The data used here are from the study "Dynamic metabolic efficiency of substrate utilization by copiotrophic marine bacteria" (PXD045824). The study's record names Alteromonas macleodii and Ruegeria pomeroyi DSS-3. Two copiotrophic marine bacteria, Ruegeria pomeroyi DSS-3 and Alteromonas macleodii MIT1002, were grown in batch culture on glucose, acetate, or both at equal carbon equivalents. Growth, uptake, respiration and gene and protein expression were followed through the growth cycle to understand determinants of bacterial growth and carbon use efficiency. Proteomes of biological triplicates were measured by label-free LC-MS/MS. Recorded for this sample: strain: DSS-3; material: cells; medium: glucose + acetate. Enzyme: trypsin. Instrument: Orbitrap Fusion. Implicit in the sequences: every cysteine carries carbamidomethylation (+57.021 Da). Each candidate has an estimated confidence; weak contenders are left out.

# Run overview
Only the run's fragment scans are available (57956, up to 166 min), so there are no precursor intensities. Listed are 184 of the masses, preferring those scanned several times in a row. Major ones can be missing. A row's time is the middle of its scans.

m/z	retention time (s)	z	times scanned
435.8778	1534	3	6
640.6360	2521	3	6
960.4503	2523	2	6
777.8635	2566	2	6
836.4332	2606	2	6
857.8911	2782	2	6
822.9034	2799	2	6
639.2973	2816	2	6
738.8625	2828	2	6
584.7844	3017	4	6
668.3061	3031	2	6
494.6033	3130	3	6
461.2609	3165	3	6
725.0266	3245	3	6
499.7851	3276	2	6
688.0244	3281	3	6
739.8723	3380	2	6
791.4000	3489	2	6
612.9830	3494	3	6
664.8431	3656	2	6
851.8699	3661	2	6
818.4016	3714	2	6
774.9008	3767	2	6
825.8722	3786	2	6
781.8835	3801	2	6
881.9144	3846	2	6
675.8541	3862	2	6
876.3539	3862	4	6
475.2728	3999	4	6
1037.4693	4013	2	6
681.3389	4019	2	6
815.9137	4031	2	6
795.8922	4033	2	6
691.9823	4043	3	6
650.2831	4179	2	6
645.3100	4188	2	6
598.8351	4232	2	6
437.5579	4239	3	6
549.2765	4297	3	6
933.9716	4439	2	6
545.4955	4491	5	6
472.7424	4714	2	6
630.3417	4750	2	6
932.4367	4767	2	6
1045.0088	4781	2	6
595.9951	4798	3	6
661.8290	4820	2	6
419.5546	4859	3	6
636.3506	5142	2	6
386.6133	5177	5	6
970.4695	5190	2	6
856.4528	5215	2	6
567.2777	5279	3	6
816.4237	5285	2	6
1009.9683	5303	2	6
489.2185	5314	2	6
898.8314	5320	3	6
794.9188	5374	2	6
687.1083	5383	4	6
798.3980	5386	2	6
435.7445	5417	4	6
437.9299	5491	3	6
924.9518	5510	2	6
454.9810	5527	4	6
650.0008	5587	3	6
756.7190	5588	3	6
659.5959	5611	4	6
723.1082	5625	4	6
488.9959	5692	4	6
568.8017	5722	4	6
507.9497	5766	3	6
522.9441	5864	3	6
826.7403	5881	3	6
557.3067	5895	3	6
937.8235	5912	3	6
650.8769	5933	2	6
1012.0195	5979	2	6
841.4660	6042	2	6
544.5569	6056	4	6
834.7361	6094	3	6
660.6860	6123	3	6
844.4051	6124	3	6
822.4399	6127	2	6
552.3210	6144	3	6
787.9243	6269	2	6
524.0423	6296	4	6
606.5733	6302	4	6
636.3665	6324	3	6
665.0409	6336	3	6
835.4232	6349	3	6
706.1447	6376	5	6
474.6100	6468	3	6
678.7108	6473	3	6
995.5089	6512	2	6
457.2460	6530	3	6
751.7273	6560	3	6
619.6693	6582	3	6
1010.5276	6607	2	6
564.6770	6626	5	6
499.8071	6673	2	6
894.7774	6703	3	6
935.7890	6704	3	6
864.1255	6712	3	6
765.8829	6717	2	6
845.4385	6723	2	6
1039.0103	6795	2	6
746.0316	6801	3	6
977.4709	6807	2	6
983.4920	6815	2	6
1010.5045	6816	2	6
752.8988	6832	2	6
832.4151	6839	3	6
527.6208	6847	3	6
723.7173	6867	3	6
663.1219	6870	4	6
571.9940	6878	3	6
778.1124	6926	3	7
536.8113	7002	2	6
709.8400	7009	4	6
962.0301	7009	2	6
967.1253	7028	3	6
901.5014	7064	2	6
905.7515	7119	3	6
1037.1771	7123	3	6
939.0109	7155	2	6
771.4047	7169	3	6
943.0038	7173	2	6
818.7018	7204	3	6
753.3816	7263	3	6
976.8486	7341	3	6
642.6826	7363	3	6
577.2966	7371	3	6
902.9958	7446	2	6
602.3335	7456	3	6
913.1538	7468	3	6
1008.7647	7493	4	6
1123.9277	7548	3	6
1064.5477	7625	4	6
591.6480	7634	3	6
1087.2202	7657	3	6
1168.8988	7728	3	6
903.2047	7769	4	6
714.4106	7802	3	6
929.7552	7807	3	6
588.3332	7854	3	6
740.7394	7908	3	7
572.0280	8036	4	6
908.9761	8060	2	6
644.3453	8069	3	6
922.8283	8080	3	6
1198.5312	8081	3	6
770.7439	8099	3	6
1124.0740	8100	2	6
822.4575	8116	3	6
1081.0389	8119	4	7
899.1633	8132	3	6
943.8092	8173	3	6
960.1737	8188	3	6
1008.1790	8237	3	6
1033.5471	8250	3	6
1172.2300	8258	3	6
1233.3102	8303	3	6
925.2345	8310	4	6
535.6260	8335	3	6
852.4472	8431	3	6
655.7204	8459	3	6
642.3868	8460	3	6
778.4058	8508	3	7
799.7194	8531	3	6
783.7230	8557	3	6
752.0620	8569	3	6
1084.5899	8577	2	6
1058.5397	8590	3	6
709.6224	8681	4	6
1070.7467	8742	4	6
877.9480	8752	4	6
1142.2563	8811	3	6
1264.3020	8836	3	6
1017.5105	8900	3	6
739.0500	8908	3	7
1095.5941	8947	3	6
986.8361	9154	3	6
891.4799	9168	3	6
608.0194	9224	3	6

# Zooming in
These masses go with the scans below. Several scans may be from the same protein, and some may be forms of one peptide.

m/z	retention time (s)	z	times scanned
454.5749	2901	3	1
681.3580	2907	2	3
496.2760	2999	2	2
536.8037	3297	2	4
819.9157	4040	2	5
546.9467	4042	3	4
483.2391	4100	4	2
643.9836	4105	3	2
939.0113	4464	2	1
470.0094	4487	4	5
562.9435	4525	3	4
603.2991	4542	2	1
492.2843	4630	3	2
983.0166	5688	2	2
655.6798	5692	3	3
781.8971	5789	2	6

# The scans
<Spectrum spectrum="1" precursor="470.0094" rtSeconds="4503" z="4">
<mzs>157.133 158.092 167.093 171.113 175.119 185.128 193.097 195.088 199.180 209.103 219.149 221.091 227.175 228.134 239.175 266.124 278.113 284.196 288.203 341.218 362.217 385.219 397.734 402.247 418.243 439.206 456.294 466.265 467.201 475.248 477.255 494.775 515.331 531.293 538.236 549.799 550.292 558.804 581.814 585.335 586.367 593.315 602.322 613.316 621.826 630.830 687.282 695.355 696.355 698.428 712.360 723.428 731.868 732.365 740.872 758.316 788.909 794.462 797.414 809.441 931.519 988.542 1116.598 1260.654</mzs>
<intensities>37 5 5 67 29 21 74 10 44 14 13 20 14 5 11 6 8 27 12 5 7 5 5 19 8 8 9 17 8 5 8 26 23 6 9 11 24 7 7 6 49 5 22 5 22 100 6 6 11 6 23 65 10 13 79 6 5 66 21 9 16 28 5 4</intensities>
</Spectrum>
Sequence: VAILGYGSQGHAHALNLR (high)
Source protein: Ketol-acid reductoisomerase (NADP(+)) (ilvC, Q5LTP7)
Peak assignments:
int(AI-CO): 157.133
y1-NH3+: 158.092
int(GH-CO): 167.093
b2+: 171.113
y1+: 175.119
int(AI): 185.128
int(GY-CO): 193.097
int(GH): 195.088
int(IL-CO): 199.180
int(HA): 209.103
int(GY): 221.091
int(IL): 227.175
int(LN): 228.134
int(GHA): 266.124
int(GYG): 278.113
b3+: 284.196
y2+: 288.203
int(LNL): 341.218
y6++: 362.217
y3-NH3+: 385.219
y7++: 397.734
y3+: 402.247
y8++: 466.265
y13+++: 475.248
y9++: 494.775
y4+: 515.331
y10-NH3++: 550.292
y10++: 558.804
y5+: 586.367
y17+++: 593.315
y11++: 602.322
y12-H2O++: 621.826
y12++: 630.830
y13++: 712.360
y6+: 723.428
y14-H2O++: 731.868
y14-NH3++: 732.365
y14++: 740.872
y15-NH3++: 788.909
y7+: 794.462
y15++: 797.414
y8+: 931.519
y9+: 988.542
y10+: 1116.598
y12+: 1260.654

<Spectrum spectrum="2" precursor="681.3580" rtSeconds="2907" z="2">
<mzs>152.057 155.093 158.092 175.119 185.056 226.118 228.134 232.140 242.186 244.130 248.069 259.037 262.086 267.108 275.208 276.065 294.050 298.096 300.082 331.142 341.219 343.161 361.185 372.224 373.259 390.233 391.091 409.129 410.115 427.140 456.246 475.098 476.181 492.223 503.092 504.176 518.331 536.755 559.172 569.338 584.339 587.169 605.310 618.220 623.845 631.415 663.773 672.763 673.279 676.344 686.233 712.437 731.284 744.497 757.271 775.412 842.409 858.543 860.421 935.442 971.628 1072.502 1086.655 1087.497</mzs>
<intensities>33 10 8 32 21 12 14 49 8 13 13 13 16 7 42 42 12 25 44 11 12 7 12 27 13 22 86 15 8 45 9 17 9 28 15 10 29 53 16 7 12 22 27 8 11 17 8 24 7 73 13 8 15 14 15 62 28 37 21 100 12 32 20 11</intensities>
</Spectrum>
Sequence: DCDINLIKDKK (high)
Source protein: Ketol-acid reductoisomerase (NADP(+)) (ilvC, Q5LTP7)
Peak assignments:
a2+: 248.069
y2+: 275.208
b2+: 276.065
int(INL): 341.219
int(DIN): 343.161
y3-H2O+: 372.224
y3+: 390.233
b3+: 391.091
int(DINL): 456.246
a4+: 476.181
b4+: 504.176
y4+: 518.331
b5+: 618.220
y10++: 623.845
y5+: 631.415
y6+: 744.497
y7+: 858.543
y8+: 971.628
y9+: 1086.655
b9+: 1087.497

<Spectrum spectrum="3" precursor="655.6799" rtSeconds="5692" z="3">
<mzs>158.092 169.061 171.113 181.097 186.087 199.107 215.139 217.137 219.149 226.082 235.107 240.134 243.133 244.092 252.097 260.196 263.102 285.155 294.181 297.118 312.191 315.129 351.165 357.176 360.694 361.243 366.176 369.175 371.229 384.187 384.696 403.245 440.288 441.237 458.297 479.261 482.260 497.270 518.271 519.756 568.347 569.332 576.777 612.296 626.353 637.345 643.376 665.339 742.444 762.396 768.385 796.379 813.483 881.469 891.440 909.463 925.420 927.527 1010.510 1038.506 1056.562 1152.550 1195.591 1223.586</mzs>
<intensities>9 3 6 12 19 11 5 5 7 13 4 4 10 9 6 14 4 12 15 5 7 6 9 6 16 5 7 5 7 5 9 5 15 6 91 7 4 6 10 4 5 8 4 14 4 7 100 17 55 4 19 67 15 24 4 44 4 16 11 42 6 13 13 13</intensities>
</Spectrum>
Sequence: FVRDFMLENAVGQPTIK (high)
Source protein: Ketol-acid reductoisomerase (NADP(+)) (ilvC, Q5LTP7)
Peak assignments:
int(NA-CO): 158.092
int(AV): 171.113
int(PT-H2O): 181.097
int(NA): 186.087
int(PT): 199.107
int(TI): 215.139
a2+: 219.149
int(EN-H2O): 226.082
int(DF-CO): 235.107
int(LE): 243.133
int(EN): 244.092
y2+: 260.196
int(DF): 263.102
int(NAV): 285.155
int(PTI-H2O): 294.181
int(ENA-H2O): 297.118
int(PTI): 312.191
int(ENA): 315.129
int(LEN): 357.176
y3+: 361.243
int(GQPT): 384.187
b3+: 403.245
y4-H2O+: 440.288
y4+: 458.297
b4+: 518.271
b8++: 519.756
y5-H2O+: 568.347
y5-NH3+: 569.332
b9++: 576.777
b10++: 612.296
y6-NH3+: 626.353
a5+: 637.345
y6+: 643.376
b5+: 665.339
y7+: 742.444
a6+: 768.385
b6+: 796.379
y8+: 813.483
a7+: 881.469
b7+: 909.463
y9+: 927.527
a8+: 1010.510
b8+: 1038.506
y10+: 1056.562
b9+: 1152.550
a10+: 1195.591
b10+: 1223.586

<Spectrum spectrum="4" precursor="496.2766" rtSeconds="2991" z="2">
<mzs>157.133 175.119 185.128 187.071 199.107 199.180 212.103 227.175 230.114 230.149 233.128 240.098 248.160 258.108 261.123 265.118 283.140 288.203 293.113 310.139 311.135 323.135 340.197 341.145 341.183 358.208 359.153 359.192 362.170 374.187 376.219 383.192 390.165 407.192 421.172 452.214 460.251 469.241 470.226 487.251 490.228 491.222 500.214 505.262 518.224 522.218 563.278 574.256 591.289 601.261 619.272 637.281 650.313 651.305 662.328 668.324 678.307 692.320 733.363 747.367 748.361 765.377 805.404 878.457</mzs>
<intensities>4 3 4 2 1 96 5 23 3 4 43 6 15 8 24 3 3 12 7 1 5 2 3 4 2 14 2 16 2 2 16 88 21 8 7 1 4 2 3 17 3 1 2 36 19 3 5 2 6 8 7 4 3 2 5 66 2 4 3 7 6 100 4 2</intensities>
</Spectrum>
Sequence: ILPYEQTK (high)
Source protein: Ketol-acid reductoisomerase (NADP(+)) (ilvC, Q5LTP7)
Peak assignments:
a2+: 199.180
int(QT-H2O): 212.103
b2+: 227.175
int(QT): 230.114
y2-H2O+: 230.149
int(PY-CO): 233.128
int(EQ-H2O): 240.098
y2+: 248.160
int(EQ): 258.108
int(PY): 261.123
int(YE-CO): 265.118
int(YE): 293.113
int(EQT-H2O): 341.145
y3-H2O+: 358.208
int(EQT): 359.153
y3-NH3+: 359.192
y6-H2O++: 374.187
y3+: 376.219
y6++: 383.192
int(PYE): 390.165
int(YEQ): 421.172
y4-H2O+: 487.251
y4+: 505.262
int(PYEQ): 518.224
int(YEQT): 522.218
int(PYEQT): 619.272
y5-H2O+: 650.313
y5+: 668.324
y6-H2O+: 747.367
y6+: 765.377
y7+: 878.457

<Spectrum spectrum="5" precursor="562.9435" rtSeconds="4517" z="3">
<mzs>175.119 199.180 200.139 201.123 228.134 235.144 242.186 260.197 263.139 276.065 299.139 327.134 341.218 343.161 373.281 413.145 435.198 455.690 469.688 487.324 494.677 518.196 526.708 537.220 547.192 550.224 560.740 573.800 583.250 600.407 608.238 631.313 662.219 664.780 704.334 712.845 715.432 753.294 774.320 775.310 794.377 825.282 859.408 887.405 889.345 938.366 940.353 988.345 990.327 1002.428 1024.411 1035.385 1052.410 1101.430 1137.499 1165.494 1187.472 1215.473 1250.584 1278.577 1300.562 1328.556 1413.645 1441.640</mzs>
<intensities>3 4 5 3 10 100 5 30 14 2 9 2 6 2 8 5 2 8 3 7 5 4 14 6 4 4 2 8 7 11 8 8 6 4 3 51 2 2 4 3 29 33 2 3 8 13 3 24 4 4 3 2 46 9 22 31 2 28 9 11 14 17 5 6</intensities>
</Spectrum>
Sequence: VYYDRDCDINLIK (high)
Source protein: Ketol-acid reductoisomerase (NADP(+)) (ilvC, Q5LTP7)
Peak assignments:
a2+: 235.144
y2-H2O+: 242.186
y2+: 260.197
b2+: 263.139
int(INL): 341.218
int(DIN): 343.161
y3+: 373.281
int(YDR): 435.198
y4+: 487.324
int(DRDC): 547.192
int(YDRD): 550.224
y9++: 573.800
y5+: 600.407
y10++: 631.313
y11-NH3++: 704.334
y11++: 712.845
y6+: 715.432
y12++: 794.377

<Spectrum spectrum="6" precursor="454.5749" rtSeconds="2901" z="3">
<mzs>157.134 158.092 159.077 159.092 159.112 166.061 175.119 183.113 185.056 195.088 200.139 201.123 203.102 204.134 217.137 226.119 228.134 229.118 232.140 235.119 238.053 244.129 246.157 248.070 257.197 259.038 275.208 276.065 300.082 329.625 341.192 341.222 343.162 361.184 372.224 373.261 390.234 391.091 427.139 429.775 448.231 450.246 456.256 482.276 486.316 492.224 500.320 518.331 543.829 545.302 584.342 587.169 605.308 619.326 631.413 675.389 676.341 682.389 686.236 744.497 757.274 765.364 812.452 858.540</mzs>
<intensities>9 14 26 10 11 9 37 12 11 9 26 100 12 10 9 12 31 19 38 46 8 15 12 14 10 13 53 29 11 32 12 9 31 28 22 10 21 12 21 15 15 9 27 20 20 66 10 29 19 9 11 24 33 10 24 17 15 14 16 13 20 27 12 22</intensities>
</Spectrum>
Same neutral mass as scan 2, in a different charge state and at about the same time. The peaks in common include scan 2's b2+, b3+, y2+, y3+, y4+, y5+, y6+ and y7+.
Sequence: DCDINLIKDKK (high)
Source protein: Ketol-acid reductoisomerase (NADP(+)) (ilvC, Q5LTP7)
Peak assignments:
a2+: 248.070
y2-H2O+: 257.197
y2+: 275.208
b2+: 276.065
int(DIN): 343.162
y3-H2O+: 372.224
y3+: 390.234
b3+: 391.091
y7++: 429.775
y8++: 486.316
y4-H2O+: 500.320
y4+: 518.331
y9++: 543.829
y5+: 631.413
y6+: 744.497
y7+: 858.540

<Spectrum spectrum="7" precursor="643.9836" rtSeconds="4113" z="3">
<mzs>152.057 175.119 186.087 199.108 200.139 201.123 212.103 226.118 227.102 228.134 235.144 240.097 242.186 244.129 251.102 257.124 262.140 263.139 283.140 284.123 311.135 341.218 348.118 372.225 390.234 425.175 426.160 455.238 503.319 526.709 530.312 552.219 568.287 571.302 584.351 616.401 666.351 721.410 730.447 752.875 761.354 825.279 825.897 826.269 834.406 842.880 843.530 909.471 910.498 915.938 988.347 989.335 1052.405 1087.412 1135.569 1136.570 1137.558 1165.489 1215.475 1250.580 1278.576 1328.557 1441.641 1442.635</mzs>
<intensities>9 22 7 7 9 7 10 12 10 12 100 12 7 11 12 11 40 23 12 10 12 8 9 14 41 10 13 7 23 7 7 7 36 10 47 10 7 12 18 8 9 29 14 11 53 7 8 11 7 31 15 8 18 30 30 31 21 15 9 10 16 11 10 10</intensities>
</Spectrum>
Against scan 5, the neutral mass is about 243.12 Da heavier. The peaks in common include that scan's b2+. Moved by the same mass, divided by the ion's charge: scan 5's y2+ to 503.319 (y4+ here), y3+ to 616.401 (y5+ here), y4+ to 730.447 (y6+ here), y5+ to 843.530 (y7+ here), y10++ to 752.875 (y12++ here).
Sequence: VYYDRDCDINLIKDK (high)
Source protein: Ketol-acid reductoisomerase (NADP(+)) (ilvC, Q5LTP7)
Peak assignments:
a2+: 235.144
y2-H2O+: 244.129
y2+: 262.140
b2+: 263.139
int(INL): 341.218
y3-H2O+: 372.225
y3+: 390.234
y4+: 503.319
y5+: 616.401
y6+: 730.447
y12++: 752.875
b13-H2O++: 825.897
y13++: 834.406
y7+: 843.530
y14++: 915.938
b8+: 1087.412
Likely also present: QGAADYSVPEGMHPNVVR, charge 3, m/z 642.98; its peaks: y1+ 175.119, b2+ 186.087, b3+ 257.124, y5+ 584.351, y6+ 721.410, y8+ 909.471, y10+ 1135.569

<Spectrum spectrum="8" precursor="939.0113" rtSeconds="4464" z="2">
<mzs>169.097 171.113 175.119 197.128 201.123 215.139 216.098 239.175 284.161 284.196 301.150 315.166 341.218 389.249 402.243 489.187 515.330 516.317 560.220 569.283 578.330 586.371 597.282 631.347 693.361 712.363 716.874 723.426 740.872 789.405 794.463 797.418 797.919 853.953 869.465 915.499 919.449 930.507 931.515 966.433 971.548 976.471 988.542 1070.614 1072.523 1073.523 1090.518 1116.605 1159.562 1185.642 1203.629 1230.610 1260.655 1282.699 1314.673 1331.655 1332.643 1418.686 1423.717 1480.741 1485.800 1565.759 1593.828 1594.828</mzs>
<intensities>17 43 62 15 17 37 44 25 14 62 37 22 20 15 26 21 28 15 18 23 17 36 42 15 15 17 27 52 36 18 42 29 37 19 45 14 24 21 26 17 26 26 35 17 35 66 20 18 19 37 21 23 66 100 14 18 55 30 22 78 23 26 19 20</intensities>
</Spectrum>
Same neutral mass as scan 1, in a different charge state. Recurring here: scan 1's y7+, y8+, y9+, y10+, y12+, y13++, y14++ and y15++.
Sequence: VAILGYGSQGHAHALNLR (high)
Source protein: Ketol-acid reductoisomerase (NADP(+)) (ilvC, Q5LTP7)
Peak assignments:
b2+: 171.113
y1+: 175.119
int(SQ): 216.098
b3+: 284.196
int(LNL): 341.218
y3+: 402.243
y4+: 515.330
b12-NH3++: 569.283
y5+: 586.371
y13++: 712.363
y6+: 723.426
y14++: 740.872
y7+: 794.463
y15++: 797.418
y15++ 13C: 797.919
y16++: 853.953
y8+: 931.515
y9+: 988.542
y10+: 1116.605
y11+: 1203.629
y12+: 1260.655
y13+: 1423.717
y14+: 1480.741
y15+: 1593.828
y15+ 13C: 1594.828

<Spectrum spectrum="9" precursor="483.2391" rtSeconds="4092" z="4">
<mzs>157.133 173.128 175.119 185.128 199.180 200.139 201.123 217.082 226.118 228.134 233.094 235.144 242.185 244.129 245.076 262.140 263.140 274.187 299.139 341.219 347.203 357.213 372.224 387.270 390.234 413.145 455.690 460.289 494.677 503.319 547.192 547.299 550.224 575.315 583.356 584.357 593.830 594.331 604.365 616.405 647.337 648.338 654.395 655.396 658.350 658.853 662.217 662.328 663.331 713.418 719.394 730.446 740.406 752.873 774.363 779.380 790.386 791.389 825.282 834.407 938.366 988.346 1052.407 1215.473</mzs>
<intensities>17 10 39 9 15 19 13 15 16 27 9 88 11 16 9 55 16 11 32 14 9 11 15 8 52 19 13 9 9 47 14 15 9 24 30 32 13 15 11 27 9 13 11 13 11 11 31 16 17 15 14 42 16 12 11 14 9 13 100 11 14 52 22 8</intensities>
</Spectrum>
The same neutral mass as scan 7, at another charge and at about the same time. The peaks in common include scan 7's b2+, y2+, y3+, y4+, y5+, y6+, y12++ and y13++.
Sequence: VYYDRDCDINLIKDK (high)
Source protein: Ketol-acid reductoisomerase (NADP(+)) (ilvC, Q5LTP7)
Peak assignments:
a2+: 235.144
y2-H2O+: 244.129
y2+: 262.140
b2+: 263.140
int(INL): 341.219
y6-NH3++: 357.213
y3-H2O+: 372.224
y3+: 390.234
y4+: 503.319
int(DRDC): 547.192
int(YDRD): 550.224
y5+: 616.405
y6-NH3+: 713.418
y6+: 730.446
y12++: 752.873
y13++: 834.407

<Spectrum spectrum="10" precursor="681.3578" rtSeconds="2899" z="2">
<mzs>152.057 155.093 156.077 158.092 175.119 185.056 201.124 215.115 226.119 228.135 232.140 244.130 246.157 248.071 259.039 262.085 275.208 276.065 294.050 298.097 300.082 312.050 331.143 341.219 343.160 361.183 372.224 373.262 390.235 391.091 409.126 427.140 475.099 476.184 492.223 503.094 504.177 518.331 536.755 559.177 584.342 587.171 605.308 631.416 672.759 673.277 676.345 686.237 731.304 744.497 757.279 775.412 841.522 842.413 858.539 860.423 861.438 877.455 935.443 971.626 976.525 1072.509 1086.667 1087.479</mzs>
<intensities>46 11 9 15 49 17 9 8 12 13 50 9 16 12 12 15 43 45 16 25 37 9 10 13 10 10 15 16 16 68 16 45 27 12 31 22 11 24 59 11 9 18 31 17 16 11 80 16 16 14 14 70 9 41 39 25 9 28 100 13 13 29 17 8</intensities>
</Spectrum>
Same precursor as scan 2 and at about the same time. The peaks in common include that scan's b4+, y2+, y3+, y4+, y5+, y6+, y7+ and y8+.
Sequence: DCDINLIKDKK (high)
Source protein: Ketol-acid reductoisomerase (NADP(+)) (ilvC, Q5LTP7)
Peak assignments:
a2+: 248.071
y2+: 275.208
b2+: 276.065
int(INL): 341.219
int(DIN): 343.160
y3-H2O+: 372.224
y3+: 390.235
b3+: 391.091
a4+: 476.184
b4+: 504.177
y4+: 518.331
y5+: 631.416
b6+: 731.304
y6+: 744.497
y7-NH3+: 841.522
y7+: 858.539
y8+: 971.626

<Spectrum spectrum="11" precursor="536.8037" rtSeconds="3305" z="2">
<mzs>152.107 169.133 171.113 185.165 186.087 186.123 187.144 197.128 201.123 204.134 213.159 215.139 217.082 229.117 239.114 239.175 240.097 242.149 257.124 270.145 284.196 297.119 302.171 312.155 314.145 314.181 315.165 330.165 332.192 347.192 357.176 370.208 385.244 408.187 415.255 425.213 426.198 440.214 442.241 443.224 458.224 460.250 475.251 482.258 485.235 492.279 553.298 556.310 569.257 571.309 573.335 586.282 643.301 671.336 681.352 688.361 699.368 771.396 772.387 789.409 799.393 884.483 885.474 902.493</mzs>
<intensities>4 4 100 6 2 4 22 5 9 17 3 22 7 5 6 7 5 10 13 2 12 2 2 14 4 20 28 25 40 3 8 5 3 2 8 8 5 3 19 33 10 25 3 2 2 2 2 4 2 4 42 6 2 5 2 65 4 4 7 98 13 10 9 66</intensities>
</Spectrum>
Sequence: AVLTDIQQGK (high)
Source protein: Ketol-acid reductoisomerase (NADP(+)) (ilvC, Q5LTP7)
Peak assignments:
b2+: 171.113
int(VL-CO): 185.165
int(QG): 186.087
y2-H2O+: 186.123
int(LT-CO): 187.144
int(LT-H2O): 197.128
int(DI-CO): 201.123
y2+: 204.134
int(VL): 213.159
int(LT): 215.139
int(TD): 217.082
int(DI): 229.117
int(IQ): 242.149
int(QQ): 257.124
b3+: 284.196
int(LTD-H2O): 312.155
int(QQG): 314.145
y3-H2O+: 314.181
y3-NH3+: 315.165
int(LTD): 330.165
y3+: 332.192
int(DIQ): 357.176
int(IQQ): 370.208
b4+: 385.244
y4-H2O+: 442.241
y4-NH3+: 443.224
int(TDIQ): 458.224
y4+: 460.250
b5-H2O+: 482.258
int(DIQQ): 485.235
y9-H2O++: 492.279
y5-NH3+: 556.310
y5+: 573.335
y6-NH3+: 671.336
y6+: 688.361
y7-H2O+: 771.396
y7-NH3+: 772.387
y7+: 789.409
y8-H2O+: 884.483
y8-NH3+: 885.474
y8+: 902.493

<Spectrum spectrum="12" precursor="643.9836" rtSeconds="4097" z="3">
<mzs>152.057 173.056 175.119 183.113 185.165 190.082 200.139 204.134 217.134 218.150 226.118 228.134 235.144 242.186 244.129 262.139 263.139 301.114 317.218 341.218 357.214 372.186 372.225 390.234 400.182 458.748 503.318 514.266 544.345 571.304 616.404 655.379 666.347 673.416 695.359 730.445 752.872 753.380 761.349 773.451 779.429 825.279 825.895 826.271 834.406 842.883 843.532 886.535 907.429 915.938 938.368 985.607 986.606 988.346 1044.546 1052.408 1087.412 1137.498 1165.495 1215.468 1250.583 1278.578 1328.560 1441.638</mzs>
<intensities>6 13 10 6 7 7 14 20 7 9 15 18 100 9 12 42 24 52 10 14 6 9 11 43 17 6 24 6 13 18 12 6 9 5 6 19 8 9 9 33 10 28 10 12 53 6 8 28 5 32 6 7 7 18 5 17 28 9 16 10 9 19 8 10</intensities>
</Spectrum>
The same precursor as scan 7 and at about the same time. Shared peaks include that scan's y3+, y4+, y5+, y6+, y7+, y12++, y13++ and y14++.
Sequence: VYYDRDCDINLIKDK (high)
Source protein: Ketol-acid reductoisomerase (NADP(+)) (ilvC, Q5LTP7)
Peak assignments:
int(IN-CO): 200.139
int(IN): 228.134
a2+: 235.144
int(IK): 242.186
y2-H2O+: 244.129
y2+: 262.139
b2+: 263.139
int(INL): 341.218
y6-NH3++: 357.214
y3-H2O+: 372.225
y3+: 390.234
y4+: 503.318
y5+: 616.404
y11++: 695.359
y6+: 730.445
y12++: 752.872
y12++ 13C: 753.380
b13-H2O++: 825.895
y13++: 834.406
y7+: 843.532
y14-NH3++: 907.429
y14++: 915.938
b8+: 1087.412
Likely also present: GDQVITQGGLIGK, charge 2, m/z 643.36; its peaks: b2+ 173.056, y2+ 204.134, b3+ 301.114, y3+ 317.218, b4+ 400.182, y6+ 544.345, y8+ 773.451, y9+ 886.535, y10+ 985.607

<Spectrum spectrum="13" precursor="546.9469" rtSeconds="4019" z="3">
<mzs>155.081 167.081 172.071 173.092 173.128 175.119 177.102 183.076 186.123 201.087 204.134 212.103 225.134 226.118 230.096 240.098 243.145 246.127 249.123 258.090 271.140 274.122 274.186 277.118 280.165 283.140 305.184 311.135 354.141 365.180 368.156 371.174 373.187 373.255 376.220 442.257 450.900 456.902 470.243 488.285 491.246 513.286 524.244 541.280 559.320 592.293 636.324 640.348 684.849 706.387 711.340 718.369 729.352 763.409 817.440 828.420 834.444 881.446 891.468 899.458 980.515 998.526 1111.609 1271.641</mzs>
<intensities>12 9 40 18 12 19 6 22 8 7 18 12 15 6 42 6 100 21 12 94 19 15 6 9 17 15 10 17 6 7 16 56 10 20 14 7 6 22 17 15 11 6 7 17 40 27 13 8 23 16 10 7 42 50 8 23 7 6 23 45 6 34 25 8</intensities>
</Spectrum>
Sequence: GGGVPCLVAVHTDATGK (high)
Source protein: Ketol-acid reductoisomerase (NADP(+)) (ilvC, Q5LTP7)
Peak assignments:
b3+: 172.071
y2-H2O+: 186.123
y2+: 204.134
a4+: 243.145
y5++: 246.127
b4+: 271.140
y3+: 305.184
int(HTD): 354.141
y7++: 365.180
int(PCL): 371.174
int(CLV): 373.187
y4+: 376.220
int(VPCL): 470.243
y5+: 491.246
int(PCLVA): 541.280
y6+: 592.293
y12++: 636.324
int(PCLVAV): 640.348
y13++: 684.849
y7-H2O+: 711.340
y7+: 729.352
y8+: 828.420
y9-H2O+: 881.446
y9+: 899.458
y10-H2O+: 980.515
y10+: 998.526
y11+: 1111.609
y12+: 1271.641

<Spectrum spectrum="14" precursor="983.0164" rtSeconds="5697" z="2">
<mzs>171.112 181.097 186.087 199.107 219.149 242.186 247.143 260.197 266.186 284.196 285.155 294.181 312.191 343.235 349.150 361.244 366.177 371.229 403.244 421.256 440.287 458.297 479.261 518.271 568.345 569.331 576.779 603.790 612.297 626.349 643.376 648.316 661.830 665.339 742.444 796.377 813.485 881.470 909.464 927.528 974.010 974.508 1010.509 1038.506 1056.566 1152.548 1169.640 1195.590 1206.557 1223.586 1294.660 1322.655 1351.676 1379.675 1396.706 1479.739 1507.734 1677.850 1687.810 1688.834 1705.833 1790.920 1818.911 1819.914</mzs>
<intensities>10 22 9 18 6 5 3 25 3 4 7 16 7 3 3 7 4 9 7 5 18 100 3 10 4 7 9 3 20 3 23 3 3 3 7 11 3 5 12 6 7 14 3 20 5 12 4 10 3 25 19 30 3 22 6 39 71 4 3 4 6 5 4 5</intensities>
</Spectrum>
The same neutral mass as scan 3, in a different charge state and at about the same time. The peaks in common include that scan's y2+, y3+, y4+, y6+, y7+, y8+, y9+ and y10+.
Sequence: FVRDFMLENAVGQPTIK (high)
Source protein: Ketol-acid reductoisomerase (NADP(+)) (ilvC, Q5LTP7)
Peak assignments:
int(AV): 171.112
int(PT-H2O): 181.097
int(NA): 186.087
int(PT): 199.107
a2+: 219.149
y2-H2O+: 242.186
b2+: 247.143
y2+: 260.197
int(NAV): 285.155
int(PTI-H2O): 294.181
int(PTI): 312.191
y3-H2O+: 343.235
y3+: 361.244
b3+: 403.244
y4-H2O+: 440.287
y4+: 458.297
b4+: 518.271
y5-H2O+: 568.345
y5-NH3+: 569.331
b9++: 576.779
b10++: 612.297
y6-NH3+: 626.349
y6+: 643.376
b5-NH3+: 648.316
b11++: 661.830
b5+: 665.339
y7+: 742.444
b6+: 796.377
y8+: 813.485
a7+: 881.470
b7+: 909.464
y9+: 927.528
precursor-H2O++: 974.010
precursor-NH3++: 974.508
a8+: 1010.509
b8+: 1038.506
y10+: 1056.566
b9+: 1152.548
y11+: 1169.640
a10+: 1195.590
b10-NH3+: 1206.557
b10+: 1223.586
a11+: 1294.660
b11+: 1322.655
a12+: 1351.676
b12+: 1379.675
a13+: 1479.739
b13+: 1507.734
b15-H2O+: 1687.810
b15+: 1705.833
a16+: 1790.920
b16+: 1818.911
b16+ 13C: 1819.914

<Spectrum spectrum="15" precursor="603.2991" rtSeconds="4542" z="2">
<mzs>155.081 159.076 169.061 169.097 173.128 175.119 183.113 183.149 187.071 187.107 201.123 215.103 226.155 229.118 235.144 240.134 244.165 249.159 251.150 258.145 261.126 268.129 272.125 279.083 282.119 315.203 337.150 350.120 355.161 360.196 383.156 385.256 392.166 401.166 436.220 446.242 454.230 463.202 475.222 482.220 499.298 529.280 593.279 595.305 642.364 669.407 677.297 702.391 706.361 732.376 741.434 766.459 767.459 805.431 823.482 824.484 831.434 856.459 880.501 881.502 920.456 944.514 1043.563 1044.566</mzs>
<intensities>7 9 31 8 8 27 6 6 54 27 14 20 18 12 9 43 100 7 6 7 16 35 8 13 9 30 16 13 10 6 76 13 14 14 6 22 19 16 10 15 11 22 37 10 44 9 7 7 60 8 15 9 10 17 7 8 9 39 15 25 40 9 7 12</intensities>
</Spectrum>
Sequence: EGVDVIM[Oxidation]MAPK (fairly high)
Source protein: Ketol-acid reductoisomerase (NADP(+)) (ilvC, Q5LTP7)
Peak assignments:
a2+: 159.076
b2-H2O+: 169.061
int(AP): 169.097
b2+: 187.071
int(VD-CO): 187.107
int(VD): 215.103
y2-H2O+: 226.155
y2+: 244.165
a3+: 258.145
int(IM[Oxidation]): 261.126
b3-H2O+: 268.129
int(GVD): 272.125
int(M[Oxidation]M): 279.083
y3+: 315.203
int(M[Oxidation]MA): 350.120
int(VIM[Oxidation]): 360.196
b4-H2O+: 383.156
int(IM[Oxidation]M): 392.166
b4+: 401.166
y4+: 446.242
int(IM[Oxidation]MA): 463.202
int(DVIM[Oxidation]): 475.222
b5-H2O+: 482.220
y5-CH4SO+: 529.280
y5+: 593.279
b6-H2O+: 595.305
y6-CH4SO+: 642.364
y6+: 706.361
y7-CH4SO+: 741.434
y7+: 805.431
y8-CH4SO+: 856.459
y8+: 920.456

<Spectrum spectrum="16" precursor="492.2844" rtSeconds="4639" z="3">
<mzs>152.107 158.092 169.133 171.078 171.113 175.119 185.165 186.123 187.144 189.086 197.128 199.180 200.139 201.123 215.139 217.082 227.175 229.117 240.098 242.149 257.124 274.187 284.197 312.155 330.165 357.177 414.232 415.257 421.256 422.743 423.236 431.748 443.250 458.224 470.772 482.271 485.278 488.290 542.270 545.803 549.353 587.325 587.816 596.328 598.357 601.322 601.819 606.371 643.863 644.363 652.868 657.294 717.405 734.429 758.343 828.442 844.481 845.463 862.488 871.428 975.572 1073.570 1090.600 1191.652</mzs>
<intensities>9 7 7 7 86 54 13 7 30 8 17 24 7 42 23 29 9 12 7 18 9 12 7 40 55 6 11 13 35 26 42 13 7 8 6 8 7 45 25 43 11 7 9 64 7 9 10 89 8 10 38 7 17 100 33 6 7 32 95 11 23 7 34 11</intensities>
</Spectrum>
Relative to scan 11, the neutral mass is about 402.24 Da heavier. Shared peaks include scan 11's b2+ and b3+. Moved by the same mass: scan 11's y2+ to 606.371 (y5+ here), y3+ to 734.429 (y6+ here), y4+ to 862.488 (y7+ here), y5+ to 975.572 (y8+ here), y6+ to 1090.600 (y9+ here).
Sequence: AVLTDIQQGKFVR (high)
Source protein: Ketol-acid reductoisomerase (NADP(+)) (ilvC, Q5LTP7)
Peak assignments:
y1-NH3+: 158.092
b2+: 171.113
y1+: 175.119
int(GK): 186.123
int(LT-CO): 187.144
int(TD-CO): 189.086
int(LT-H2O): 197.128
int(DI-CO): 201.123
int(LT): 215.139
int(TD): 217.082
int(DI): 229.117
int(IQ): 242.149
int(QQ): 257.124
y2+: 274.187
b3+: 284.197
int(LTD-H2O): 312.155
int(LTD): 330.165
int(DIQ): 357.177
y3+: 421.256
y7-NH3++: 423.236
y7++: 431.748
int(TDIQ): 458.224
y8++: 488.290
y9++: 545.803
y4+: 549.353
y10-H2O++: 587.325
y10-NH3++: 587.816
y10++: 596.328
y5+: 606.371
y11-H2O++: 643.863
y11-H2O++ 13C: 644.363
y11++: 652.868
y6-NH3+: 717.405
y6+: 734.429
y7-NH3+: 845.463
y7+: 862.488
y8+: 975.572
y9-NH3+: 1073.570
y9+: 1090.600
y10+: 1191.652
Likely also present: ILTDYGFR, charge 2, m/z 492.76; its peaks: b2+ 227.175, b4+ 443.250, y4+ 542.270, y5+ 657.294, y6+ 758.343, y7+ 871.428

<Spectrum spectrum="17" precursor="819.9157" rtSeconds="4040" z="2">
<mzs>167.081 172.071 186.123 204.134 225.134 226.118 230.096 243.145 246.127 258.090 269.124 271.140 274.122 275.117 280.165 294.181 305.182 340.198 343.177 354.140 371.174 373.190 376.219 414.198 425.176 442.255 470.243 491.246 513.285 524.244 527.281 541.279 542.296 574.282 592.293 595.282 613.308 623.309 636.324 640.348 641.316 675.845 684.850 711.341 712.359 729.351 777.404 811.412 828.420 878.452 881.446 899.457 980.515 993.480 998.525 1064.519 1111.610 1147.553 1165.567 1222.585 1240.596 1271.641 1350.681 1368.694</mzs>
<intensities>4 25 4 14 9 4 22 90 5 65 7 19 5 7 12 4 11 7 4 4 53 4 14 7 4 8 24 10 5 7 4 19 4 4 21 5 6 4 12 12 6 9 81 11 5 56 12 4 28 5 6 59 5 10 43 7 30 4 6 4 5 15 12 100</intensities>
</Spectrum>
The same neutral mass as scan 13, in a different charge state and at about the same time. The peaks in common include scan 13's y7+, y8+, y9+, y10+, y11+, y12+, y12++ and y13++.
Sequence: GGGVPCLVAVHTDATGK (high)
Source protein: Ketol-acid reductoisomerase (NADP(+)) (ilvC, Q5LTP7)
Peak assignments:
b3+: 172.071
y2-H2O+: 186.123
y2+: 204.134
int(PC-CO): 230.096
a4+: 243.145
int(CL-CO): 246.127
int(PC): 258.090
b4+: 271.140
int(CL): 274.122
y3+: 305.182
int(HTD): 354.140
int(PCL): 371.174
int(CLV): 373.190
y4+: 376.219
int(HTDA): 425.176
int(VPCL): 470.243
y5+: 491.246
int(PCLVA): 541.279
y6-H2O+: 574.282
y6+: 592.293
y12++: 636.324
int(PCLVAV): 640.348
y13-H2O++: 675.845
y13++: 684.850
y7-H2O+: 711.341
y7+: 729.351
b9+: 811.412
y8+: 828.420
y9-H2O+: 881.446
y9+: 899.457
y10-H2O+: 980.515
y10+: 998.525
y11+: 1111.610
y12+: 1271.641
y13-H2O+: 1350.681
y13+: 1368.694

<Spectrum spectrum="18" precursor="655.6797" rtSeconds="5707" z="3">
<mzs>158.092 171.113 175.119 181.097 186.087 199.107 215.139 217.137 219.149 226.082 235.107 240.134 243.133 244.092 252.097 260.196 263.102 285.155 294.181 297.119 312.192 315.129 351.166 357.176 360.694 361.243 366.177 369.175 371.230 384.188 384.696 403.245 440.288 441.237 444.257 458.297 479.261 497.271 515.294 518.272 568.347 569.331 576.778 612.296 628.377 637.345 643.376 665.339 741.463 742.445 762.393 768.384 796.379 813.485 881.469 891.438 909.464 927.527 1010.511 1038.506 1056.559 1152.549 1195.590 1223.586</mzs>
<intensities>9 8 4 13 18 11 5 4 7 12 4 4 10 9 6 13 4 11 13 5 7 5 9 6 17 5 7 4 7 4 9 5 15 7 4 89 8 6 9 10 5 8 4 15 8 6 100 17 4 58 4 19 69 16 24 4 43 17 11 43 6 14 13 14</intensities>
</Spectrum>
The same precursor as scan 3 and at about the same time. Shared peaks include scan 3's y2+, y3+, y4+, y6+, y7+, y8+, y9+ and y10+.
Sequence: FVRDFMLENAVGQPTIK (high)
Source protein: Ketol-acid reductoisomerase (NADP(+)) (ilvC, Q5LTP7)
Peak assignments:
int(NA-CO): 158.092
int(AV): 171.113
int(PT-H2O): 181.097
int(NA): 186.087
int(PT): 199.107
int(TI): 215.139
a2+: 219.149
int(EN-H2O): 226.082
int(DF-CO): 235.107
int(LE): 243.133
int(EN): 244.092
y2+: 260.196
int(DF): 263.102
int(NAV): 285.155
int(PTI-H2O): 294.181
int(ENA-H2O): 297.119
int(PTI): 312.192
int(ENA): 315.129
int(LEN): 357.176
y3+: 361.243
int(GQPT): 384.188
b3+: 403.245
y4-H2O+: 440.288
y4+: 458.297
b4+: 518.272
y5-H2O+: 568.347
y5-NH3+: 569.331
b9++: 576.778
b10++: 612.296
a5+: 637.345
y6+: 643.376
b5+: 665.339
y7+: 742.445
a6+: 768.384
b6+: 796.379
y8+: 813.485
a7+: 881.469
b7+: 909.464
y9+: 927.527
a8+: 1010.511
b8+: 1038.506
y10+: 1056.559
b9+: 1152.549
a10+: 1195.590
b10+: 1223.586
Likely also present: KFDVGQSNPTFLLATPAR, charge 3, m/z 654.69; its peaks: y1+ 175.119, y4+ 444.257, y5+ 515.294, y6+ 628.377, y7+ 741.463

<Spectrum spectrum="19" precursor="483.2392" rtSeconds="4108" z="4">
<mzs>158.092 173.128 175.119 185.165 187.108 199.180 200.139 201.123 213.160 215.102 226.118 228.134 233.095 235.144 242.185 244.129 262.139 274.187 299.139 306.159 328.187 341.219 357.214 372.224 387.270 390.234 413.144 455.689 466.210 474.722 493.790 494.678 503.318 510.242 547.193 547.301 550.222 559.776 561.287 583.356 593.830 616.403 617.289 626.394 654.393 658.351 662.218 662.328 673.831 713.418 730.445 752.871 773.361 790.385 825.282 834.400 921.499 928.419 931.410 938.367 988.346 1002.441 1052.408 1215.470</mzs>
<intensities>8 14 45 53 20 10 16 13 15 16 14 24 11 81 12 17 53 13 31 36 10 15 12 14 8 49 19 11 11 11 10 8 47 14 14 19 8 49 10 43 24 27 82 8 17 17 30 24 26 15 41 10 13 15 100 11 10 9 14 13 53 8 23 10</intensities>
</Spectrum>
Same precursor as scan 9 and at about the same time. The peaks in common include that scan's y2+, y3+, y4+, y5+, y6+, y12++ and y13++.
Sequence: VYYDRDCDINLIKDK (high)
Source protein: Ketol-acid reductoisomerase (NADP(+)) (ilvC, Q5LTP7)
Peak assignments:
y3-NH3++: 187.108
a2+: 235.144
y2-H2O+: 244.129
y2+: 262.139
int(INL): 341.219
y6-NH3++: 357.214
y3-H2O+: 372.224
y3+: 390.234
y4+: 503.318
int(DRDC): 547.193
int(YDRD): 550.222
y5+: 616.403
y6-NH3+: 713.418
y6+: 730.445
y12++: 752.871
y13++: 834.400

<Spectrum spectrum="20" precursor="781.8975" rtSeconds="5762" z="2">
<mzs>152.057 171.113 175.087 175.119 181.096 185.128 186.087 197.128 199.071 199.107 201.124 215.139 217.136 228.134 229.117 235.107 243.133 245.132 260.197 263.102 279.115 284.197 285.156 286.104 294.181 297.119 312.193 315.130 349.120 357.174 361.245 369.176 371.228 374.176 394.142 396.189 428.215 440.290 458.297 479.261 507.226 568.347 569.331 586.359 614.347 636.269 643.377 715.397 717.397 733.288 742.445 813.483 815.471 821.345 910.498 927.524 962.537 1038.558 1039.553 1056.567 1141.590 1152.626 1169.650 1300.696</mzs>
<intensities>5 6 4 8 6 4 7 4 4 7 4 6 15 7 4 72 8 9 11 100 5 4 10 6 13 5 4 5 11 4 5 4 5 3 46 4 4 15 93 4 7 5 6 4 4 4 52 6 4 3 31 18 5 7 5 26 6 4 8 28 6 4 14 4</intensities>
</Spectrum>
Compared with scan 18, the neutral mass is about 402.24 Da lighter. Recurring here: scan 18's y2+, y3+, y4+, y6+, y7+, y8+, y9+ and y10+. Moved by the same mass: that scan's b5+ to 263.102 (b2+ here), b6+ to 394.142 (b3+ here), b7+ to 507.226 (b4+ here), b8+ to 636.269 (b5+ here), b10+ to 821.345 (b7+ here).
Sequence: DFMLENAVGQPTIK (high)
Source protein: Ketol-acid reductoisomerase (NADP(+)) (ilvC, Q5LTP7)
Peak assignments:
int(AV): 171.113
int(PT-H2O): 181.096
int(NA): 186.087
int(TI-H2O): 197.128
int(PT): 199.107
int(TI): 215.139
int(ML-CO): 217.136
int(AVG): 228.134
a2+: 235.107
int(LE): 243.133
int(ML): 245.132
y2+: 260.197
b2+: 263.102
int(FM): 279.115
int(NAV): 285.156
int(PTI-H2O): 294.181
int(ENA-H2O): 297.119
int(PTI): 312.193
int(ENA): 315.130
int(LEN): 357.174
y3+: 361.245
int(MLE): 374.176
b3+: 394.142
int(LENA): 428.215
y4-H2O+: 440.290
y4+: 458.297
b4+: 507.226
y5-H2O+: 568.347
y5-NH3+: 569.331
y5+: 586.359
b5+: 636.269
y6+: 643.377
b6-NH3+: 733.288
y7+: 742.445
y8+: 813.483
b7+: 821.345
y9-NH3+: 910.498
y9+: 927.524
y10-H2O+: 1038.558
y10+: 1056.567
y11-NH3+: 1152.626
y11+: 1169.650
y12+: 1300.696

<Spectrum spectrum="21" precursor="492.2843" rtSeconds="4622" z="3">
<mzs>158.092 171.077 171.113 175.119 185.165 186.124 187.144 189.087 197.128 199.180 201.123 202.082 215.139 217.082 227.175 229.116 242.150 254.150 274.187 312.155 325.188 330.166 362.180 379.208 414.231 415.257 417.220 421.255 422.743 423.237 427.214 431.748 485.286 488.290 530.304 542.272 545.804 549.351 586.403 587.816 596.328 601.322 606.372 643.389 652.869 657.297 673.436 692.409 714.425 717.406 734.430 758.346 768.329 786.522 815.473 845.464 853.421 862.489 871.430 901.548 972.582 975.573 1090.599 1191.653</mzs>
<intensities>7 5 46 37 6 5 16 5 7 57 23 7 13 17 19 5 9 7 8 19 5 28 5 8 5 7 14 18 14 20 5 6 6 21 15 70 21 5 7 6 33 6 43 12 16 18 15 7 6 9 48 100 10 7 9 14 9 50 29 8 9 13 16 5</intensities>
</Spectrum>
The same precursor as scan 16 and at about the same time. Shared peaks include that scan's y7++, y8+, y8++, y9+, y9++, y10+, y10++ and y11++.
Sequence: AVLTDIQQGKFVR (high)
Source protein: Ketol-acid reductoisomerase (NADP(+)) (ilvC, Q5LTP7)
Peak assignments:
y1-NH3+: 158.092
b2+: 171.113
y1+: 175.119
int(GK): 186.124
int(LT-CO): 187.144
int(TD-CO): 189.087
int(LT-H2O): 197.128
int(DI-CO): 201.123
int(LT): 215.139
int(TD): 217.082
int(DI): 229.116
int(IQ): 242.150
y2+: 274.187
int(LTD-H2O): 312.155
int(LTD): 330.166
y3+: 421.255
y7-NH3++: 423.237
y7++: 431.748
y8++: 488.290
y9++: 545.804
y4+: 549.351
y10-NH3++: 587.816
y10++: 596.328
y5+: 606.372
y11++: 652.869
y6-NH3+: 717.406
y6+: 734.430
y7-NH3+: 845.464
y7+: 862.489
y8+: 975.573
y9+: 1090.599
y10+: 1191.653
Likely also present: ILTDYGFR, charge 2, m/z 492.76; its peaks: b2+ 227.175, y3+ 379.208, y4+ 542.272, y5+ 657.297, y6+ 758.346, y7+ 871.430

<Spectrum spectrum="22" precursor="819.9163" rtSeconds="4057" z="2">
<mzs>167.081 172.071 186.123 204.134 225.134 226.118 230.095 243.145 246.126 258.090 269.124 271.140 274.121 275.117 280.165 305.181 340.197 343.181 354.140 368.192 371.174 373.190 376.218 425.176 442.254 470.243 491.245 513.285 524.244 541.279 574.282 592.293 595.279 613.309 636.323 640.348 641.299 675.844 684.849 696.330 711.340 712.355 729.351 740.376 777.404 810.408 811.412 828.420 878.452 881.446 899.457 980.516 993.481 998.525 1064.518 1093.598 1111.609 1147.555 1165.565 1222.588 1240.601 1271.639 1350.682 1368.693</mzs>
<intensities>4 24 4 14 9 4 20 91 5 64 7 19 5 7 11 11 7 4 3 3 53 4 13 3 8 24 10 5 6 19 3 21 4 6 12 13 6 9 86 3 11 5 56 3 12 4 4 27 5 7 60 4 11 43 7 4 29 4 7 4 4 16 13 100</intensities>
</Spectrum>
Same neutral mass as scan 13, in a different charge state. Shared peaks include scan 13's y7+, y8+, y9+, y10+, y11+, y12+, y12++ and y13++.
Sequence: GGGVPCLVAVHTDATGK (high)
Source protein: Ketol-acid reductoisomerase (NADP(+)) (ilvC, Q5LTP7)
Peak assignments:
b3+: 172.071
y2-H2O+: 186.123
y2+: 204.134
int(PC-CO): 230.095
a4+: 243.145
int(CL-CO): 246.126
int(PC): 258.090
b4+: 271.140
int(CL): 274.121
y3+: 305.181
a5+: 340.197
int(HTD): 354.140
b5+: 368.192
int(PCL): 371.174
int(CLV): 373.190
y4+: 376.218
int(HTDA): 425.176
int(VPCL): 470.243
y5+: 491.245
int(PCLVA): 541.279
y6-H2O+: 574.282
y6+: 592.293
y12++: 636.323
int(PCLVAV): 640.348
y13-H2O++: 675.844
y13++: 684.849
y7-H2O+: 711.340
y7+: 729.351
b8+: 740.376
y8-H2O+: 810.408
b9+: 811.412
y8+: 828.420
y9-H2O+: 881.446
y9+: 899.457
y10-H2O+: 980.516
y10+: 998.525
y11-H2O+: 1093.598
y11+: 1111.609
y12+: 1271.639
y13-H2O+: 1350.682
y13+: 1368.693

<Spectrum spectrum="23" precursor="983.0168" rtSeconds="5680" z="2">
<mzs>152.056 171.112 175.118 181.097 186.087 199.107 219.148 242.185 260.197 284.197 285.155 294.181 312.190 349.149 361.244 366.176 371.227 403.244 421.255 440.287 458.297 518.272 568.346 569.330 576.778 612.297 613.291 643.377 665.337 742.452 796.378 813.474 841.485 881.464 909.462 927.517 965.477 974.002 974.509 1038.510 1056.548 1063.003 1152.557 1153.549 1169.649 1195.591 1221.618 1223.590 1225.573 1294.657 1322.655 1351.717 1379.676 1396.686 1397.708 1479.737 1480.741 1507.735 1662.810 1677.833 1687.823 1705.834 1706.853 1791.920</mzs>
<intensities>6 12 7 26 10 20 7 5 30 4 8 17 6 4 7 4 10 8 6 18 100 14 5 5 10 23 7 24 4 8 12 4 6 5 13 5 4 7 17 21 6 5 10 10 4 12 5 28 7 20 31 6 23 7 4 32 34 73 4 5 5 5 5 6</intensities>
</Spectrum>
The same precursor as scan 14 and at about the same time. Recurring here: scan 14's y2+, y3+, y4+, y6+, y7+, y8+, y9+ and y11+.
Sequence: FVRDFMLENAVGQPTIK (high)
Source protein: Ketol-acid reductoisomerase (NADP(+)) (ilvC, Q5LTP7)
Peak assignments:
int(AV): 171.112
int(PT-H2O): 181.097
int(NA): 186.087
int(PT): 199.107
a2+: 219.148
y2-H2O+: 242.185
y2+: 260.197
int(NAV): 285.155
int(PTI-H2O): 294.181
int(PTI): 312.190
y3+: 361.244
b3+: 403.244
y4-H2O+: 440.287
y4+: 458.297
b4+: 518.272
y5-H2O+: 568.346
y5-NH3+: 569.330
b9++: 576.778
b10++: 612.297
y6+: 643.377
b5+: 665.337
y7+: 742.452
b6+: 796.378
y8+: 813.474
a7+: 881.464
b7+: 909.462
y9+: 927.517
precursor-H2O++: 974.002
precursor-NH3++: 974.509
b8+: 1038.510
b9+: 1152.557
y11+: 1169.649
a10+: 1195.591
b10+: 1223.590
a11+: 1294.657
b11+: 1322.655
b12+: 1379.676
a13+: 1479.737
a13+ 13C: 1480.741
b13+: 1507.735
a15+: 1677.833
b15-H2O+: 1687.823
b15+: 1705.834

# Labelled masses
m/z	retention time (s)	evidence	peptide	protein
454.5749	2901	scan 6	DCDINLIKDKK	ilvC
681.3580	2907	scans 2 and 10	DCDINLIKDKK	ilvC
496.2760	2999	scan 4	ILPYEQTK	ilvC
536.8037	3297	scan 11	AVLTDIQQGK	ilvC
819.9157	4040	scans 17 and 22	GGGVPCLVAVHTDATGK	ilvC
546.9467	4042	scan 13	GGGVPCLVAVHTDATGK	ilvC
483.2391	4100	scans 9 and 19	VYYDRDCDINLIKDK	ilvC
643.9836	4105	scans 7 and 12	VYYDRDCDINLIKDK	ilvC
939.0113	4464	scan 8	VAILGYGSQGHAHALNLR	ilvC
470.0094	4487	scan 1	VAILGYGSQGHAHALNLR	ilvC
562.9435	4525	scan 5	VYYDRDCDINLIK	ilvC
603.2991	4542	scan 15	EGVDVIM[Oxidation]MAPK	ilvC
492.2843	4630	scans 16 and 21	AVLTDIQQGKFVR	ilvC
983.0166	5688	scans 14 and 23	FVRDFMLENAVGQPTIK	ilvC
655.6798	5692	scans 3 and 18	FVRDFMLENAVGQPTIK	ilvC
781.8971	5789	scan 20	DFMLENAVGQPTIK	ilvC

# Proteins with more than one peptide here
- Scans 1, 2, 3, 4, 5, 6, 7, 8, 9, 10, 11, 12, 13, 14, 15, 16, 17, 18, 19, 20, 21, 22 and 23: 11 peptides of Ketol-acid reductoisomerase (NADP(+)) (ilvC, Q5LTP7). These scans cover residues 3-36, 121-131, 144-160, 266-273 and 278-304 of its 340 residues.